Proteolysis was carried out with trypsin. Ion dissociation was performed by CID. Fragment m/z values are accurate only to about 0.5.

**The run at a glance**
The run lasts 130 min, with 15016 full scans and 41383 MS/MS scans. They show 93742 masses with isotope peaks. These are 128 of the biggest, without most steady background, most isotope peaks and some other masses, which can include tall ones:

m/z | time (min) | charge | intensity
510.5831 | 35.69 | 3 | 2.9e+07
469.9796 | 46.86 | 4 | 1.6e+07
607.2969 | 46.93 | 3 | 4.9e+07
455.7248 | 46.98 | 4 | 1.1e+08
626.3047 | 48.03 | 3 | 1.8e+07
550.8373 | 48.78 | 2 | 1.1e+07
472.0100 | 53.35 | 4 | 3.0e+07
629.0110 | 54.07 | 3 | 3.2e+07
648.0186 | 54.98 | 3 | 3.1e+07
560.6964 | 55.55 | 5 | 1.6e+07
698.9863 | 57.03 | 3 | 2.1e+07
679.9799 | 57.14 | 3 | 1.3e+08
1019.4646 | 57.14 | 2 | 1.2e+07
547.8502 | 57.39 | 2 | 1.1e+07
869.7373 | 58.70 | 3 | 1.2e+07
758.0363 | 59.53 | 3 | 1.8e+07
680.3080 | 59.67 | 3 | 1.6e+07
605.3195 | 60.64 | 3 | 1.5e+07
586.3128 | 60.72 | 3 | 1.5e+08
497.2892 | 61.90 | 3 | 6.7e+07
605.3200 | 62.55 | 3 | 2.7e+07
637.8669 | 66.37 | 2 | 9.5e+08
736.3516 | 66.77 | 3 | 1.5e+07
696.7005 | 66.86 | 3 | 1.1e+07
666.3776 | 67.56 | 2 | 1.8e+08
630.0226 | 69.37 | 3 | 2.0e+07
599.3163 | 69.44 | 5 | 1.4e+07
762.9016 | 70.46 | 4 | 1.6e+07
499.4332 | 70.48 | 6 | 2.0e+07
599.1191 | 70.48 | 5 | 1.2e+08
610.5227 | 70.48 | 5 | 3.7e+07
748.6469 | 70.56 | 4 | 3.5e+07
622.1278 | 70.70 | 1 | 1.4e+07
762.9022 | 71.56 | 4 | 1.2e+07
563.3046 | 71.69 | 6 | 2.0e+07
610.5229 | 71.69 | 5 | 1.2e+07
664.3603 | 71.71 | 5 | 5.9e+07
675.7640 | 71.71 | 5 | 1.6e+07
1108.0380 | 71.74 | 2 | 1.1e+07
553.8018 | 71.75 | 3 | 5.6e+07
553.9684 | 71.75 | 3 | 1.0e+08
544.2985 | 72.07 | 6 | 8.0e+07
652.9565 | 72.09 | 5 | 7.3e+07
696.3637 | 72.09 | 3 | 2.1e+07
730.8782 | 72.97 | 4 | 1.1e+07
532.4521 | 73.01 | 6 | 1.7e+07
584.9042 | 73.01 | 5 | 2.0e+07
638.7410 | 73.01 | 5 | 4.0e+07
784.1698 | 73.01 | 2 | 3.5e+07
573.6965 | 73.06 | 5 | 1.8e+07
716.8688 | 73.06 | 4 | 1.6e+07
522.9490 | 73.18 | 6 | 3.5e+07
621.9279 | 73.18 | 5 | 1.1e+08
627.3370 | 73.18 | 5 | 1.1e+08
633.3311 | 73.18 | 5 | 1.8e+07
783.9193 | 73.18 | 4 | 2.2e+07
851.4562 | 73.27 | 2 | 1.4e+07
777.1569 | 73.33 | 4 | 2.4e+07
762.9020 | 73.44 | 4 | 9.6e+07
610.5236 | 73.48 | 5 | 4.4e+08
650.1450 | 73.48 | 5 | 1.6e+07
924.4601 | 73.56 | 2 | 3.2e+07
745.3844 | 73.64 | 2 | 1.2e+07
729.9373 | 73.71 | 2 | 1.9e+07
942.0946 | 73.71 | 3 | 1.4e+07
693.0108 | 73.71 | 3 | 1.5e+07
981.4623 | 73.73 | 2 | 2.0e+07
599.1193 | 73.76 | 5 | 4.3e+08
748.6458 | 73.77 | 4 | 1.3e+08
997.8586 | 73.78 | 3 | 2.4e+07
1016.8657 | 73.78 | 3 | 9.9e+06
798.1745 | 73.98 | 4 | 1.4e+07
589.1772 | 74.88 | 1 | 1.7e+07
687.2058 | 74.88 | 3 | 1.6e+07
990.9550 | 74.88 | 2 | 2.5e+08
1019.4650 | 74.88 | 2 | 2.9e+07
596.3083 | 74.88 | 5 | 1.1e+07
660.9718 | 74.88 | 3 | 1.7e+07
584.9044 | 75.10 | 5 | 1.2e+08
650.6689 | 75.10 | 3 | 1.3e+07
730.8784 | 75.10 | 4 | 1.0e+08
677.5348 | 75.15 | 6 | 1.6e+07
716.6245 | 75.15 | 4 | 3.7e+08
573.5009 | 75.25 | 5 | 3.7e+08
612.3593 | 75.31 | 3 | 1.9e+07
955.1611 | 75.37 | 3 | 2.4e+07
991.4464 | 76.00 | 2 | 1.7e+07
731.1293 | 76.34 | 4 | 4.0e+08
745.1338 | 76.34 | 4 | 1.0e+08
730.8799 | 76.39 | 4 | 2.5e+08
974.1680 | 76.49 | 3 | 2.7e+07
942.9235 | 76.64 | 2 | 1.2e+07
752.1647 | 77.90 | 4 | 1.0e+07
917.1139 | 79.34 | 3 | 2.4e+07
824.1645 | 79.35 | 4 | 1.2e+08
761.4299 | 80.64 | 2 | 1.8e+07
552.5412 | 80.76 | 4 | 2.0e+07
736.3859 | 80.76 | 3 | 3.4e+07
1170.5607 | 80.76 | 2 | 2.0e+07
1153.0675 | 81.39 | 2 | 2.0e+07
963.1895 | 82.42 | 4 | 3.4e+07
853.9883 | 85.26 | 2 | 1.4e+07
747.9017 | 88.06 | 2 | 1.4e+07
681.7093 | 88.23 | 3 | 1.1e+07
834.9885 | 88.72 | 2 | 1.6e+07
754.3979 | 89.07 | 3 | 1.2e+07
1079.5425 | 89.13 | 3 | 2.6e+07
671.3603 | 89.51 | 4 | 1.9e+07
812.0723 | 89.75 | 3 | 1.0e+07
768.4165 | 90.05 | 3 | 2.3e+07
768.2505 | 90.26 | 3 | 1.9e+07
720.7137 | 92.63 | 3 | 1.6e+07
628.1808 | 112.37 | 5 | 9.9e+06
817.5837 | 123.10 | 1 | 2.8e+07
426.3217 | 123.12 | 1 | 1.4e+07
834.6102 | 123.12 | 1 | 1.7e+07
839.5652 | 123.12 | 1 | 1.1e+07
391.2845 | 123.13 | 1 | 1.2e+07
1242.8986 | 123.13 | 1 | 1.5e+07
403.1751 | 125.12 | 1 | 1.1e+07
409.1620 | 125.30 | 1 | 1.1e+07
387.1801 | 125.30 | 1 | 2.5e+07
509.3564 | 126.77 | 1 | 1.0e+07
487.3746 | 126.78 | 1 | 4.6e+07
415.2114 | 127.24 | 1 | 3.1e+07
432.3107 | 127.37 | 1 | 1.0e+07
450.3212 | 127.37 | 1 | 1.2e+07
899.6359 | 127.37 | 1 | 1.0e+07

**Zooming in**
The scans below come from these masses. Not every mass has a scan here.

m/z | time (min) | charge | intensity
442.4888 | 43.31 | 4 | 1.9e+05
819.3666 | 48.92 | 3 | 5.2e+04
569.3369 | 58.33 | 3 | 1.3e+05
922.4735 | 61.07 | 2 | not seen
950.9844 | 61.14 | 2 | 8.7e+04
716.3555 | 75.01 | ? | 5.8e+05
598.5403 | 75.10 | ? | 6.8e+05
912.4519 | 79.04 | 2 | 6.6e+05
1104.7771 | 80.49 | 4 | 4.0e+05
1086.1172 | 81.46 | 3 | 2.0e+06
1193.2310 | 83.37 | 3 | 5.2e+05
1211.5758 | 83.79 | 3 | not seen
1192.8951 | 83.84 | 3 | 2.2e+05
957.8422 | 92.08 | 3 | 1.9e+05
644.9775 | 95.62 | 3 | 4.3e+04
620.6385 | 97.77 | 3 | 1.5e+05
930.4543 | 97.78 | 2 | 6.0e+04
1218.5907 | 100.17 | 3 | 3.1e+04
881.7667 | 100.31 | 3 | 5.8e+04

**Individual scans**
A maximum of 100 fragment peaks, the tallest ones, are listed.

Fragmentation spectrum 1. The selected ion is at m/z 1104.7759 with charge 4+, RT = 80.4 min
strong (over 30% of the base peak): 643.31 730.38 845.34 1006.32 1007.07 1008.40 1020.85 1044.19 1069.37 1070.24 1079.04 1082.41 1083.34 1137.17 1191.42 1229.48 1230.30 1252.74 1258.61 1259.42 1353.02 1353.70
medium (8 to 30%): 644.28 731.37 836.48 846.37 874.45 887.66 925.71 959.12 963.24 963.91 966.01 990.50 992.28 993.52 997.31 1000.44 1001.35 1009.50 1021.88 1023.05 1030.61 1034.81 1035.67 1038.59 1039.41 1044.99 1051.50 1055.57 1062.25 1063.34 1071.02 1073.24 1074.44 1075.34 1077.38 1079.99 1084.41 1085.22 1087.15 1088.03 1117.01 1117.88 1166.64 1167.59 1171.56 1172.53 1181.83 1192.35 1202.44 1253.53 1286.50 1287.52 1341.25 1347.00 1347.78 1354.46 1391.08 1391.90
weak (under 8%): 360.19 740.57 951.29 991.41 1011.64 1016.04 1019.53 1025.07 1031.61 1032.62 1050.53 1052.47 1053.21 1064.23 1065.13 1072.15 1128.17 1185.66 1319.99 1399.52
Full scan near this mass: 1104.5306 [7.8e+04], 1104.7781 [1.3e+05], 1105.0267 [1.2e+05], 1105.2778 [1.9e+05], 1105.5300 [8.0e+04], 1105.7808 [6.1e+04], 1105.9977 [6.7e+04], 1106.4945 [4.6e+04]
Matches:
1) HEAFESDLAAHQDRVEQIAAIAQELNELDYYDSPSVNAR as its M+1 isotope, 75%
Assignments: 360.19: y3; 643.31: y6; 730.38: y7; 845.34: y8; 1008.40: y9; 1171.56: y10; 1286.50: y11; 1399.52: y12; 1007.07: y17++; 1070.24: y28+++; 1000.44: b9; 740.57: b20+++; 1166.64: b21++; 1202.44: b22++; 887.66: b24+++; 1006.32: b27+++; 1044.19: b28+++; 1082.41: b29+++; 1229.48: b32+++; 1258.61: b33+++; 1353.02: b36+++; 990.50: y9-H2O; 644.28: y6 M+1; 731.37: y7 M+1; 846.37: y8 M+1; 1009.50: y9 M+1; 1172.53: y10 M+1; 1287.52: y11 M+1

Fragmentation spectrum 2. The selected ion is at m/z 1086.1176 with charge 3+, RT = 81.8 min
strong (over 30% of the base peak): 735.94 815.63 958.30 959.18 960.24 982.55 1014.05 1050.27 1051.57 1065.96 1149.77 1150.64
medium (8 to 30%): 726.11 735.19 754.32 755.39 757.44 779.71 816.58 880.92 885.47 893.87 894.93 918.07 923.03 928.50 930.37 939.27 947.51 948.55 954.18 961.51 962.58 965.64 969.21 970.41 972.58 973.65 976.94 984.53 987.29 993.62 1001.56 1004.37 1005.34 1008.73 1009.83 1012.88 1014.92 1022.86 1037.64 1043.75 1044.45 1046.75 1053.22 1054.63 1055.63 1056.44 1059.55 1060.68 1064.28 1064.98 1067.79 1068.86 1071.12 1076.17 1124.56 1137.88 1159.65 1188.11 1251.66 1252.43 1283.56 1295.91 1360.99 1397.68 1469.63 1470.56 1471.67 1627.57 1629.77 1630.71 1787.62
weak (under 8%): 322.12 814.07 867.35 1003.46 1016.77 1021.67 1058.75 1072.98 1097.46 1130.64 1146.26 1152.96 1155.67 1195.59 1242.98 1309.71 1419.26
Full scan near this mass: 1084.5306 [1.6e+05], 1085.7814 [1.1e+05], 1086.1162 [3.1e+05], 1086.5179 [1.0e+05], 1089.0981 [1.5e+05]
Matches:
1) DDFDHDNVPDIDDIC[Carbamidomethyl]PENFDISETDFR as its M+1 isotope, 45%
2) DDFDHDNVPDIDDIC[Carbamidomethyl]PEN[Deamidated]FDISETDFR, 30%
The 1 Da shift has two readings: isotope or deamidation.
Assignments (top candidate): 322.12: y2; 754.32: y6; 867.35: y7; 982.55: y8; 1469.63: y12; 1629.77: y13; 815.63: y13++; 987.29: y16++; 1043.75: y17++; 1149.77: y19++; 958.30: b8; 1283.56: b11; 757.44: b13++; 814.07: b14++; 893.87: b15++; 1064.28: b18++; 1137.88: b19++; 1251.66: b21++; 930.37: a8; 755.39: y6 M+1; 959.18: b8 M+1; 1470.56: y12 M+1; 1630.71: y13 M+1

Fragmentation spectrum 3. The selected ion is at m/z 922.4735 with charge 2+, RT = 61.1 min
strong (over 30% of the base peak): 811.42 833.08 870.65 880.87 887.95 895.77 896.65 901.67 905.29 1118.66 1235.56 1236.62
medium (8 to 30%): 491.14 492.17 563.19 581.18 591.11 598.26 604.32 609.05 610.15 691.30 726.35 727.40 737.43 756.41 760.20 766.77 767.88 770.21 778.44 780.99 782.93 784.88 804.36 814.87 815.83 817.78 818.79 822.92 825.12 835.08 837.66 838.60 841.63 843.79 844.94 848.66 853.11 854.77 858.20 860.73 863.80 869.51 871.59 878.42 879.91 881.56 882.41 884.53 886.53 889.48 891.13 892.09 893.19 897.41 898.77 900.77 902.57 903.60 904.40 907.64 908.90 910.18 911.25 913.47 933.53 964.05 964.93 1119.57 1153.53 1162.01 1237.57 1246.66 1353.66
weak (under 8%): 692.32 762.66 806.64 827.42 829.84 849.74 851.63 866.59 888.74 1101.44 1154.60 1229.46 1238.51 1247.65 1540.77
Matches:
1) GLQDALQGQELSLGEASK, 90%
Assignments: 491.14: y5; 604.32: y6; 691.30: y7; 804.36: y8; 933.53: y9; 1118.66: y11; 1246.66: y12; 837.66: y16++; 598.26: b6; 726.35: b7; 1153.53: b11; 1353.66: b13; 1101.44: y11-NH3; 1229.46: y12-NH3; 581.18: b6-NH3; 913.47: parent-H2O++; 692.32: y7 M+1; 727.40: b7 M+1; 1119.57: y11 M+1; 1154.60: b11 M+1; 1247.65: y12 M+1

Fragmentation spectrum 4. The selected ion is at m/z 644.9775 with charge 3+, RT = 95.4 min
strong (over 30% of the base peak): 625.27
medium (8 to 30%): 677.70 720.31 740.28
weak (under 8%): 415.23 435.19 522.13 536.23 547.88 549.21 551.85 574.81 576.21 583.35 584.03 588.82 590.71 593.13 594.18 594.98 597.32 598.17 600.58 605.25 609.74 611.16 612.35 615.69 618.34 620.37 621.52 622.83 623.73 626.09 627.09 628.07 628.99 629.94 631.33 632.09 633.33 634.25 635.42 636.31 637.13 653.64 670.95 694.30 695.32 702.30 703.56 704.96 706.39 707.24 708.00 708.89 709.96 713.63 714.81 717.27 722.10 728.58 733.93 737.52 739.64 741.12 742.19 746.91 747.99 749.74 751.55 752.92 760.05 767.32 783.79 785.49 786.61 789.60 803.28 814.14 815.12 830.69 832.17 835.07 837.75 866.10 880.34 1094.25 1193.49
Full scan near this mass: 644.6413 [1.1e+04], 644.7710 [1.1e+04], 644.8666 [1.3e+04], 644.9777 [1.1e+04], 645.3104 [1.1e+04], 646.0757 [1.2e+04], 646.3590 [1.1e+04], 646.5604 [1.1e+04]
Matches:
1) [Carbamidomethyl]-FGVEQDVDM[Oxidation]VFASFIR, 35%
Assignments: 522.13: y4; 593.13: y5; 740.28: y6; 618.34: b5; 597.32: b10++; 706.39: b12++; 576.21: y5-NH3; 594.18: y5 M+1; 741.12: y6 M+1

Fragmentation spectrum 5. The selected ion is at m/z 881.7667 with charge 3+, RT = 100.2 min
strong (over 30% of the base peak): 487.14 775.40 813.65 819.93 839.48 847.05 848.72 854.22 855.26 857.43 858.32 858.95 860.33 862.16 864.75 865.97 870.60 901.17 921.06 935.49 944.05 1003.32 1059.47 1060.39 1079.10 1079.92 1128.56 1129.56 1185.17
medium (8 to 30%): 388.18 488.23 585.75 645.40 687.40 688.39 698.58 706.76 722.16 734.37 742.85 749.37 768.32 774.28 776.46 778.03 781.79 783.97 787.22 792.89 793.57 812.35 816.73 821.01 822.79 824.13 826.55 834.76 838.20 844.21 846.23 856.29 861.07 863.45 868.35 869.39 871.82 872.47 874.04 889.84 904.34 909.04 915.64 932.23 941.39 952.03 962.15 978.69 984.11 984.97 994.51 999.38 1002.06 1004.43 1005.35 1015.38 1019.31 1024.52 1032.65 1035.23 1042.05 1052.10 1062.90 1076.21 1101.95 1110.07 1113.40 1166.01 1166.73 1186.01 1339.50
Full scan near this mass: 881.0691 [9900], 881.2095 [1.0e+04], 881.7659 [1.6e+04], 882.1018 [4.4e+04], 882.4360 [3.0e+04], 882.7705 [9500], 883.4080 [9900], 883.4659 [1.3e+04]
Matches:
1) [Carbamidomethyl]-ASDSPIDLFYGDFVGDISEAVIQK, 30%
Assignments: 388.18: y3; 487.14: y4; 687.40: y6; 774.28: y7; 1059.47: y10; 1113.40: y20++; 1003.32: b9; 792.89: b14++; 935.49: b17++; 1079.10: b20++; 1128.56: b21++; 1185.17: b22++; 488.23: y4 M+1; 688.39: y6 M+1; 1004.43: b9 M+1; 1060.39: y10 M+1

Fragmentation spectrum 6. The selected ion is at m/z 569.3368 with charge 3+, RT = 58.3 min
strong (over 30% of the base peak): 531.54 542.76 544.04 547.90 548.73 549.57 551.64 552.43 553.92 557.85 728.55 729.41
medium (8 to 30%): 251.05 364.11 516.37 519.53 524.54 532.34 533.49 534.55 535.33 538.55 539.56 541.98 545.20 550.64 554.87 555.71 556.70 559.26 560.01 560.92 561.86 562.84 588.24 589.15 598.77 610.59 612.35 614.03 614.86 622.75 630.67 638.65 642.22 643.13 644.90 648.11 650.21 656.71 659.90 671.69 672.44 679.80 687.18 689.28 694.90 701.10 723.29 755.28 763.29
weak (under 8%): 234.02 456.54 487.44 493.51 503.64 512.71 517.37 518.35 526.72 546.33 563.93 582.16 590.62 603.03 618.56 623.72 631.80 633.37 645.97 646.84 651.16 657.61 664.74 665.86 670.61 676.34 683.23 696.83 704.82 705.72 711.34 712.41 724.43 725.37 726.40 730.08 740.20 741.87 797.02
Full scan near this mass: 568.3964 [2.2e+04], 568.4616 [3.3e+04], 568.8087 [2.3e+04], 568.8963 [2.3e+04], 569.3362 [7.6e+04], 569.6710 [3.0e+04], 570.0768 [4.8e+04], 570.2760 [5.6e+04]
Matches:
1) LHLVESLLNRIPSSK, 60%
Assignments: 234.02: y2; 687.18: y6; 557.85: y10++; 728.55: y13++; 797.02: y14++; 251.05: b2; 364.11: b3; 588.24: b10++; 644.90: b11++; 531.54: y14+++ or y5

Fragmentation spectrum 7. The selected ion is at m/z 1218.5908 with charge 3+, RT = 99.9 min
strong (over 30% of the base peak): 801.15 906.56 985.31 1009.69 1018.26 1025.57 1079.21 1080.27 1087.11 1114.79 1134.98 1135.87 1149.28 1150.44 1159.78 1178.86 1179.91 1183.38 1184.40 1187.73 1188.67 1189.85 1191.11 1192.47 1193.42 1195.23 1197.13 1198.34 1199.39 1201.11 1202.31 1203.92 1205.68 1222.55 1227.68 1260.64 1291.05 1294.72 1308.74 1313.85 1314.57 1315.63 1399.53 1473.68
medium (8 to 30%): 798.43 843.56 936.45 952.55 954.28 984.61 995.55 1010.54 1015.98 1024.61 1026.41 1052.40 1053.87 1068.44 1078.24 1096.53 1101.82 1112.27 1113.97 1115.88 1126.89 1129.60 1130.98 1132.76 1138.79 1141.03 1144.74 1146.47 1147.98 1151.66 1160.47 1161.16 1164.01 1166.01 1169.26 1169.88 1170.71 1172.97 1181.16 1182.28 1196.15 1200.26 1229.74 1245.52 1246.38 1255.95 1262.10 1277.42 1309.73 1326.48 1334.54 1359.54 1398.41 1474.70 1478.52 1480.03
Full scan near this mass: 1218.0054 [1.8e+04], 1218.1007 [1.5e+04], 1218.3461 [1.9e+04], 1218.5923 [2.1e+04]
Matches:
1) DKTDLPQSVVYQNEEGRWVTDLAYYTSFNSK, 15%
2) APEPGSTGSASPVGSTPSTGSAPPTN[Deamidated]PAFSSTGPASGLLR, 10%
Assignments (top candidate): 1308.74: y11; 798.43: b7; 984.61: b9; 1309.73: y11 M+1

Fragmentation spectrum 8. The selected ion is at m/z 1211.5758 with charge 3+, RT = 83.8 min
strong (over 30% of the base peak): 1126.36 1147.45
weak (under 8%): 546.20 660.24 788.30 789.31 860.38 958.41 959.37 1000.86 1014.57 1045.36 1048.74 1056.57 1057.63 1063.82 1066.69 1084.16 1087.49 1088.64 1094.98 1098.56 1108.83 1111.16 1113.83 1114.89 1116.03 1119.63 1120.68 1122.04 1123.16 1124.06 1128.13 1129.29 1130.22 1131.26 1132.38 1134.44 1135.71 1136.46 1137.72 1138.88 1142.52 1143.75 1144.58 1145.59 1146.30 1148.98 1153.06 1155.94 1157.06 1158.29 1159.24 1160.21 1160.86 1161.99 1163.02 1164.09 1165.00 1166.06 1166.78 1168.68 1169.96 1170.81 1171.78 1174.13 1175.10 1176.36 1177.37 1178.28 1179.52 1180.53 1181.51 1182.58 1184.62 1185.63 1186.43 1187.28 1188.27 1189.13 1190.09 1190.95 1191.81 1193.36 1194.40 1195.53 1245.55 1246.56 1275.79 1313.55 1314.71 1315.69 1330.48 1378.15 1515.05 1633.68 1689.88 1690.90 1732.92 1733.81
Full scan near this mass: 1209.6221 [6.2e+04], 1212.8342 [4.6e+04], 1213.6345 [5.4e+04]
Matches:
1) [Carbamidomethyl]-VVTTFDSAQGTVGSLLVDEYYNEEGLQNGEGQR, 70%
Assignments: 958.41: y9; 1157.06: y20++; 1185.63: y21++; 1147.45: b11-NH3; 1245.55: b12-H2O

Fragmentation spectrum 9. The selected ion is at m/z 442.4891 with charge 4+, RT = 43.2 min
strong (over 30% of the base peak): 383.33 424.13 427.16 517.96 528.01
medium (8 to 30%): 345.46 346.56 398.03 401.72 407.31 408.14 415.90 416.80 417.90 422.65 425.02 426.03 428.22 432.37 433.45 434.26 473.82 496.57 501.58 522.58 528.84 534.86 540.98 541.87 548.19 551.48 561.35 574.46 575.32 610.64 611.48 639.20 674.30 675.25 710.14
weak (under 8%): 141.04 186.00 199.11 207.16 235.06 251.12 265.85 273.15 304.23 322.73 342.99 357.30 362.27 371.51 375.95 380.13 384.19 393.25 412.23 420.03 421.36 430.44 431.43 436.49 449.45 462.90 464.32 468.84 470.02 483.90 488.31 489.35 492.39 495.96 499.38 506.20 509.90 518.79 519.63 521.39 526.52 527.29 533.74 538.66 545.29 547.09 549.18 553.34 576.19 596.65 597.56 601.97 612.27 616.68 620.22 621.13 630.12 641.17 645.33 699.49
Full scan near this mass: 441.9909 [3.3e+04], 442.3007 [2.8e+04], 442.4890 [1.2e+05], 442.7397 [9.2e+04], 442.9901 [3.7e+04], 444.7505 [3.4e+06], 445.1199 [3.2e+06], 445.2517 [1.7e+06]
Matches:
1) [Carbamidomethyl]-KYAAELHLVHWNTK, 55%
2) K[Carbamidomethyl]YAAELHLVHWNTK, 20%
The site of the modification is ambiguous.
Assignments (top candidate): 362.27: y3; 548.19: y4; 517.96: y8++; 574.46: y9++; 383.33: y9+++; 639.20: y10++; 674.30: y11++; 710.14: y12++; 473.82: y12+++; 528.01: y13+++; 620.22: b5; 541.87: b9++; 610.64: b10++; 427.16: b7-H2O++ or b7-NH3++; 549.18: y4 M+1

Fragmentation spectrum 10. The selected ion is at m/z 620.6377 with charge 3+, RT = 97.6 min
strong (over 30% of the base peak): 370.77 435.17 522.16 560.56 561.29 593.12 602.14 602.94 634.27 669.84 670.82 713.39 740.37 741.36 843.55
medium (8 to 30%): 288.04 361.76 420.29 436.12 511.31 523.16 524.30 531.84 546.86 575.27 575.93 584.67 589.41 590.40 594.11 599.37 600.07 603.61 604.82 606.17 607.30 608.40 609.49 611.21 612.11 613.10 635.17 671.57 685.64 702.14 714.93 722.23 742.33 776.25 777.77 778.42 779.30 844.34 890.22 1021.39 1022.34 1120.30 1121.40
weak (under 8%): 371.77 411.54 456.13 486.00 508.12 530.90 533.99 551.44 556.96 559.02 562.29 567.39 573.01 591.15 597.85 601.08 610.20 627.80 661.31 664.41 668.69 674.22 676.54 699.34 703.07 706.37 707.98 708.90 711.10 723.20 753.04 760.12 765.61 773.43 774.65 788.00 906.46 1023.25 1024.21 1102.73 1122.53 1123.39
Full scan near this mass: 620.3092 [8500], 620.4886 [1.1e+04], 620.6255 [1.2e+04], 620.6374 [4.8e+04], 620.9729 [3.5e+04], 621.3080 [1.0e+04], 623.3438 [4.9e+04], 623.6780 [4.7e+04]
Matches:
1) FGVEQDVDMVFASFIR, 99%
Assignments: 288.04: y2; 435.17: y3; 522.16: y4; 740.37: y6; 370.77: y6++; 420.29: y7++; 890.22: b8; 1021.39: b9; 511.31: b9++; 1120.30: b10; 560.56: b10++; 634.27: b11++; 669.84: b12++; 713.39: b13++; 843.55: b15++; 575.27: y5-H2O; 722.23: y6-H2O; 777.77: b14-H2O++; 593.12: y5 or y10++; 436.12: y3 M+1; 523.16: y4 M+1; 741.36: y6 M+1

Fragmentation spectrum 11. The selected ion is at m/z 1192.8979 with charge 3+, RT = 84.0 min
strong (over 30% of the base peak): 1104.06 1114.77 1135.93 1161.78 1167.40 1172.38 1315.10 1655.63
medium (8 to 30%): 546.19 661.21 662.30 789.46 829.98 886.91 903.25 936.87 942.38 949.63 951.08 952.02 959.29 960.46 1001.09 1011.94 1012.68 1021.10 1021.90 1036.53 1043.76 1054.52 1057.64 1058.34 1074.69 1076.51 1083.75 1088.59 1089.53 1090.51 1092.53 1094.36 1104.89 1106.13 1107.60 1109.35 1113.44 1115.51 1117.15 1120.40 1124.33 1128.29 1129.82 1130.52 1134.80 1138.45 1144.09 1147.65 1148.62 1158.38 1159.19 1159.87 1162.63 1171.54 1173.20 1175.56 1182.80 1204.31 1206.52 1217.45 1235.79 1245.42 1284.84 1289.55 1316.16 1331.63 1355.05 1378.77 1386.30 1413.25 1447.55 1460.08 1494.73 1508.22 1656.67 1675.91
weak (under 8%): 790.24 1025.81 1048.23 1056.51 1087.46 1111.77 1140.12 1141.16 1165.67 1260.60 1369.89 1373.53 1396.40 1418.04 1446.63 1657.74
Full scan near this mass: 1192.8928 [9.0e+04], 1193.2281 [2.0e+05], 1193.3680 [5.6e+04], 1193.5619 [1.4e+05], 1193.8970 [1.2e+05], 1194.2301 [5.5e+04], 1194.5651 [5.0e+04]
Matches:
1) VVTTFDSAQGTVGSLLVDEYYNEEGLQN[Deamidated]GEGQR, 95%
Assignments: 546.19: y5; 661.21: y6; 959.29: y9; 1088.59: y10; 1217.45: y11; 1331.63: y12; 1494.73: y13; 1001.09: y17++; 1057.64: y18++; 1235.79: y22++; 1315.10: y24++; 1378.77: y25++; 949.63: b9; 1107.60: b11; 1206.52: b12; 1675.91: b17; 1090.51: b11-NH3; 1446.63: b15-NH3

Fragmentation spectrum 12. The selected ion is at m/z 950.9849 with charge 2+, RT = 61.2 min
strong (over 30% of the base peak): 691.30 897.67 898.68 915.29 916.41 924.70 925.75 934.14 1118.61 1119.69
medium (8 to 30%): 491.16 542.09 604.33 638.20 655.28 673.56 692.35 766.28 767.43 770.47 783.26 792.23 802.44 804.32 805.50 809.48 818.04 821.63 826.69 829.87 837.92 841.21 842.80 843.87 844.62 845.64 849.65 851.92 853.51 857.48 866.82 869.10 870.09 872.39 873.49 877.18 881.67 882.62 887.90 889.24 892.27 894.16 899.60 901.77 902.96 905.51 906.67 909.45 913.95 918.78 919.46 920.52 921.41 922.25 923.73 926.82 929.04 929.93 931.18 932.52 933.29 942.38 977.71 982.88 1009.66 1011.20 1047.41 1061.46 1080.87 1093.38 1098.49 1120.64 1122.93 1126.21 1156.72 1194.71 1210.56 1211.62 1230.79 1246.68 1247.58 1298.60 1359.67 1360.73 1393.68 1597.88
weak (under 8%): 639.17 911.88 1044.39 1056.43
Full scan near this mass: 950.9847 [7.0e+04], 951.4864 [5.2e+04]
Against scan 3, this peptide measures about 57.02 Da heavier. Recurring here: scan 3's y5, y6, y7, y8, y9, y11 and y12. Shifted by that mass: that scan's b6 to 655.28, b7 to 783.26, b11 to 1210.56.
Matches:
1) [Carbamidomethyl]-GLQDALQGQELSLGEASK, 60%
2) GLQD[Carbamidomethyl]ALQGQELSLGEASK, 5%
The site of the modification is ambiguous.
Assignments (top candidate): 491.16: y5; 604.33: y6; 691.30: y7; 804.32: y8; 933.29: y9; 1061.46: y10; 1118.61: y11; 1246.68: y12; 1359.67: y13; 542.09: b5; 655.28: b6; 783.26: b7; 1210.56: b11; 916.41: y9-NH3; 1044.39: y10-NH3; 638.20: b6-NH3; 766.28: b7-NH3; 1393.68: b13-NH3; 639.17: b6-NH3 M+1; 692.35: y7 M+1; 1119.69: y11 M+1; 1211.62: b11 M+1; 1247.58: y12 M+1; 1360.73: y13 M+1

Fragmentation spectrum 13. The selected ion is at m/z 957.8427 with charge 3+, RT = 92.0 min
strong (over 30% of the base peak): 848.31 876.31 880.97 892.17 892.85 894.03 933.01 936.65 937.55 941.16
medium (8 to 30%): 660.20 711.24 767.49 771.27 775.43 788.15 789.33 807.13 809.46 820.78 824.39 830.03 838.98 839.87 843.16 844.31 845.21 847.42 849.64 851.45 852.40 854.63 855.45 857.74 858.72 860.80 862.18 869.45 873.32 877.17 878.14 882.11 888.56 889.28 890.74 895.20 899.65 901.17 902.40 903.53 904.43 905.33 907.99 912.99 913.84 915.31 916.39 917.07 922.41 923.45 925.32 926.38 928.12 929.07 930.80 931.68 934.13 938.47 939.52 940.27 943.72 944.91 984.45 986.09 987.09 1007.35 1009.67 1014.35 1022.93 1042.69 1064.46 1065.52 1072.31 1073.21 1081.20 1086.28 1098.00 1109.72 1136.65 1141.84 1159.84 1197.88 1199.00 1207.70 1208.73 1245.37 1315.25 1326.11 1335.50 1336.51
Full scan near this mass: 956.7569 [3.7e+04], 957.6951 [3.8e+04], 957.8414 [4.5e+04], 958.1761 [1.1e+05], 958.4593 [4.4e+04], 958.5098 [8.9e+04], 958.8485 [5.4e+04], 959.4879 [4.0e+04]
Matches:
1) LGSLSPGVLDGLSQLQELYLQNND[Carbamidomethyl]LK, 35%
Assignments: 660.20: y5; 788.15: y6; 1064.46: y8; 1081.20: y18++; 1207.70: y21++; 711.24: b8; 824.39: b9; 848.31: b17++; 904.43: b18++; 986.09: b19++; 789.33: y6 M+1

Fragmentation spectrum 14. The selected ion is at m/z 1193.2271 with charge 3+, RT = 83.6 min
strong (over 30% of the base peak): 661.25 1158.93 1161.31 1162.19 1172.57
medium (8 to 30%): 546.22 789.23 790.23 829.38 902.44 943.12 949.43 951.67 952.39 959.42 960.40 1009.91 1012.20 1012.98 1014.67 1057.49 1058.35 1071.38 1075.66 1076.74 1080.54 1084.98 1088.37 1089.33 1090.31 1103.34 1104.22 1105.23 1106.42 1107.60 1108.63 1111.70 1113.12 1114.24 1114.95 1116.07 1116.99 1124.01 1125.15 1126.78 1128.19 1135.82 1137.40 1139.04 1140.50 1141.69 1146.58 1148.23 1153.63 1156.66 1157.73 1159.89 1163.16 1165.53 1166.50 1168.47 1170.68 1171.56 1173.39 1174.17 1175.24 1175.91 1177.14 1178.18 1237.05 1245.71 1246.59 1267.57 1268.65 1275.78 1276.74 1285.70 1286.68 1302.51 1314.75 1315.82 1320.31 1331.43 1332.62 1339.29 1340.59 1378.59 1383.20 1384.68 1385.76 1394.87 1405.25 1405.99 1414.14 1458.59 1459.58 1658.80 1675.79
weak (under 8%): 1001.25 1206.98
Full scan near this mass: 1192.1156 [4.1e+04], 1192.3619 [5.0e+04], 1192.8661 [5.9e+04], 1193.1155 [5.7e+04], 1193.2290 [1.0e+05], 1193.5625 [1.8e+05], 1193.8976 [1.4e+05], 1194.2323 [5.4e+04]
Matches:
1) VVTTFDSAQGTVGSLLVDEYYNEEGLQN[Deamidated]GEGQR as its M+1 isotope, 90%
Assignments: 546.22: y5; 661.25: y6; 789.23: y7; 902.44: y8; 959.42: y9; 1088.37: y10; 1331.43: y12; 1001.25: y17++; 1057.49: y18++; 1114.24: y19++; 1314.75: y24++; 1378.59: y25++; 1414.14: y26++; 949.43: b9; 1107.60: b11; 1675.79: b17; 1394.87: b26++; 1458.59: b27++; 1246.59: b13-NH3; 951.67: y16++ or b19-H2O++; 790.23: y7 M+1; 960.40: y9 M+1; 1089.33: y10 M+1

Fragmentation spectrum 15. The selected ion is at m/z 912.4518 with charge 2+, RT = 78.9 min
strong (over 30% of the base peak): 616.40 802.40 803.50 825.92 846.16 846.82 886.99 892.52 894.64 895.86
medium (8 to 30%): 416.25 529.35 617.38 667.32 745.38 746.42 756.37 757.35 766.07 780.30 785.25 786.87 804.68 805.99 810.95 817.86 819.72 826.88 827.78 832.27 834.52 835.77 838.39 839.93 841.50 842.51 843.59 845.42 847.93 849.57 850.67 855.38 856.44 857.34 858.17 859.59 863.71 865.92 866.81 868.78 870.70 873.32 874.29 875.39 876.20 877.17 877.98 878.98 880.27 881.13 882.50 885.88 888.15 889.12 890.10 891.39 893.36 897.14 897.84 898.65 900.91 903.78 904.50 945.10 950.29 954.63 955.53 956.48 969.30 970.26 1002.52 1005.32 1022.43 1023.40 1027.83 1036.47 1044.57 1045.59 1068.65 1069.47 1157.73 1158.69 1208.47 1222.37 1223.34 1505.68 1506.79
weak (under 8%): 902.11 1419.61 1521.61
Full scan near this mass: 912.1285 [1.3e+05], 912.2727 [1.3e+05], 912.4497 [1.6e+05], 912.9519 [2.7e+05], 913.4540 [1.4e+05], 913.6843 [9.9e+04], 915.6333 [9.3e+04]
Matches:
1) [Carbamidomethyl]-NFSTC[Carbamidomethyl]LELGESLLQR, 70%
Assignments: 416.25: y3; 529.35: y4; 616.40: y5; 745.38: y6; 802.40: y7; 1044.57: y9; 1157.73: y10; 1505.68: y13; 667.32: b5; 780.30: b6; 1022.43: b8; 1208.47: b10; 1521.61: b13; 891.39: b7-H2O; 617.38: y5 M+1; 746.42: y6 M+1; 803.50: y7 M+1; 1023.40: b8 M+1; 1045.59: y9 M+1; 1506.79: y13 M+1

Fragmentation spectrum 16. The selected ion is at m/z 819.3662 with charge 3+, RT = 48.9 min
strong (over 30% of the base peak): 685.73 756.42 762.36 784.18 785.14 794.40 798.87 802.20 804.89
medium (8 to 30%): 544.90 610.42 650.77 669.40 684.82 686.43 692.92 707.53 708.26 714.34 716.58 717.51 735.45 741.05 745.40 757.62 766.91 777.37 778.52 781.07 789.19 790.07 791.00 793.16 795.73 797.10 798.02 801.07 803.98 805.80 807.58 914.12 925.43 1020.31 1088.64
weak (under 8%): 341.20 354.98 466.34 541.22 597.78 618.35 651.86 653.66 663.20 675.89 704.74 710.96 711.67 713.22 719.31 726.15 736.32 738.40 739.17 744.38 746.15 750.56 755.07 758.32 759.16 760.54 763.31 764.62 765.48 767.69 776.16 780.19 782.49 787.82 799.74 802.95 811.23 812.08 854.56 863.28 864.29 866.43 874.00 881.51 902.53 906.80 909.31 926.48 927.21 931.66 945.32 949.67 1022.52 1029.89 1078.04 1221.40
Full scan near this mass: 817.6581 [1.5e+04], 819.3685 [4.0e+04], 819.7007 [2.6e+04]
Matches:
1) [Carbamidomethyl]-DERFEQSASNFYQQQAEGHK, 45%
2) D[Carbamidomethyl]ERFEQSASNFYQQQAEGHK, 10%
3) DE[Carbamidomethyl]RFEQSASNFYQQQAEGHK, 10%
The site of the modification is ambiguous.
Assignments (top candidate): 341.20: y3; 541.22: y5; 669.40: y6; 925.43: y8; 1088.64: y9; 544.90: y9++; 798.02: y14++; 762.36: y19+++; 1020.31: b8; 1221.40: b10; 684.82: b11++

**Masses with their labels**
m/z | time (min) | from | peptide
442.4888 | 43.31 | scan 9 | [Carbamidomethyl]-KYAAELHLVHWNTK (uncertain)
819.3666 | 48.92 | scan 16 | [Carbamidomethyl]-DERFEQSASNFYQQQAEGHK (only a guess)
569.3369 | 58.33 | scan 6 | LHLVESLLNRIPSSK (uncertain)
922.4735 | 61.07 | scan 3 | GLQDALQGQELSLGEASK
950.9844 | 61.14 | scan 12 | [Carbamidomethyl]-GLQDALQGQELSLGEASK (uncertain)
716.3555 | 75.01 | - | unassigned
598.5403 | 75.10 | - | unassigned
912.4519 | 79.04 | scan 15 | [Carbamidomethyl]-NFSTC[Carbamidomethyl]LELGESLLQR (uncertain)
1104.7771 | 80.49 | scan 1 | HEAFESDLAAHQDRVEQIAAIAQELNELDYYDSPSVNAR as its M+1 isotope (uncertain)
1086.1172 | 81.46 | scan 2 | DDFDHDNVPDIDDIC[Carbamidomethyl]PENFDISETDFR as its M+1 isotope (only a guess)
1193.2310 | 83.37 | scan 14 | VVTTFDSAQGTVGSLLVDEYYNEEGLQN[Deamidated]GEGQR as its M+1 isotope
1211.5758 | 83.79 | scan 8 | [Carbamidomethyl]-VVTTFDSAQGTVGSLLVDEYYNEEGLQNGEGQR (uncertain)
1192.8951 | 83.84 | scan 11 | VVTTFDSAQGTVGSLLVDEYYNEEGLQN[Deamidated]GEGQR
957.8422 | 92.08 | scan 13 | LGSLSPGVLDGLSQLQELYLQNND[Carbamidomethyl]LK (only a guess)
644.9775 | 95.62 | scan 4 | [Carbamidomethyl]-FGVEQDVDM[Oxidation]VFASFIR (only a guess)
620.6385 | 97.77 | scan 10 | FGVEQDVDMVFASFIR
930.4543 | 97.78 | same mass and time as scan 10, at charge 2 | FGVEQDVDMVFASFIR
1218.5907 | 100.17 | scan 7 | DKTDLPQSVVYQNEEGRWVTDLAYYTSFNSK (only a guess)
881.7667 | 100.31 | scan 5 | [Carbamidomethyl]-ASDSPIDLFYGDFVGDISEAVIQK (only a guess)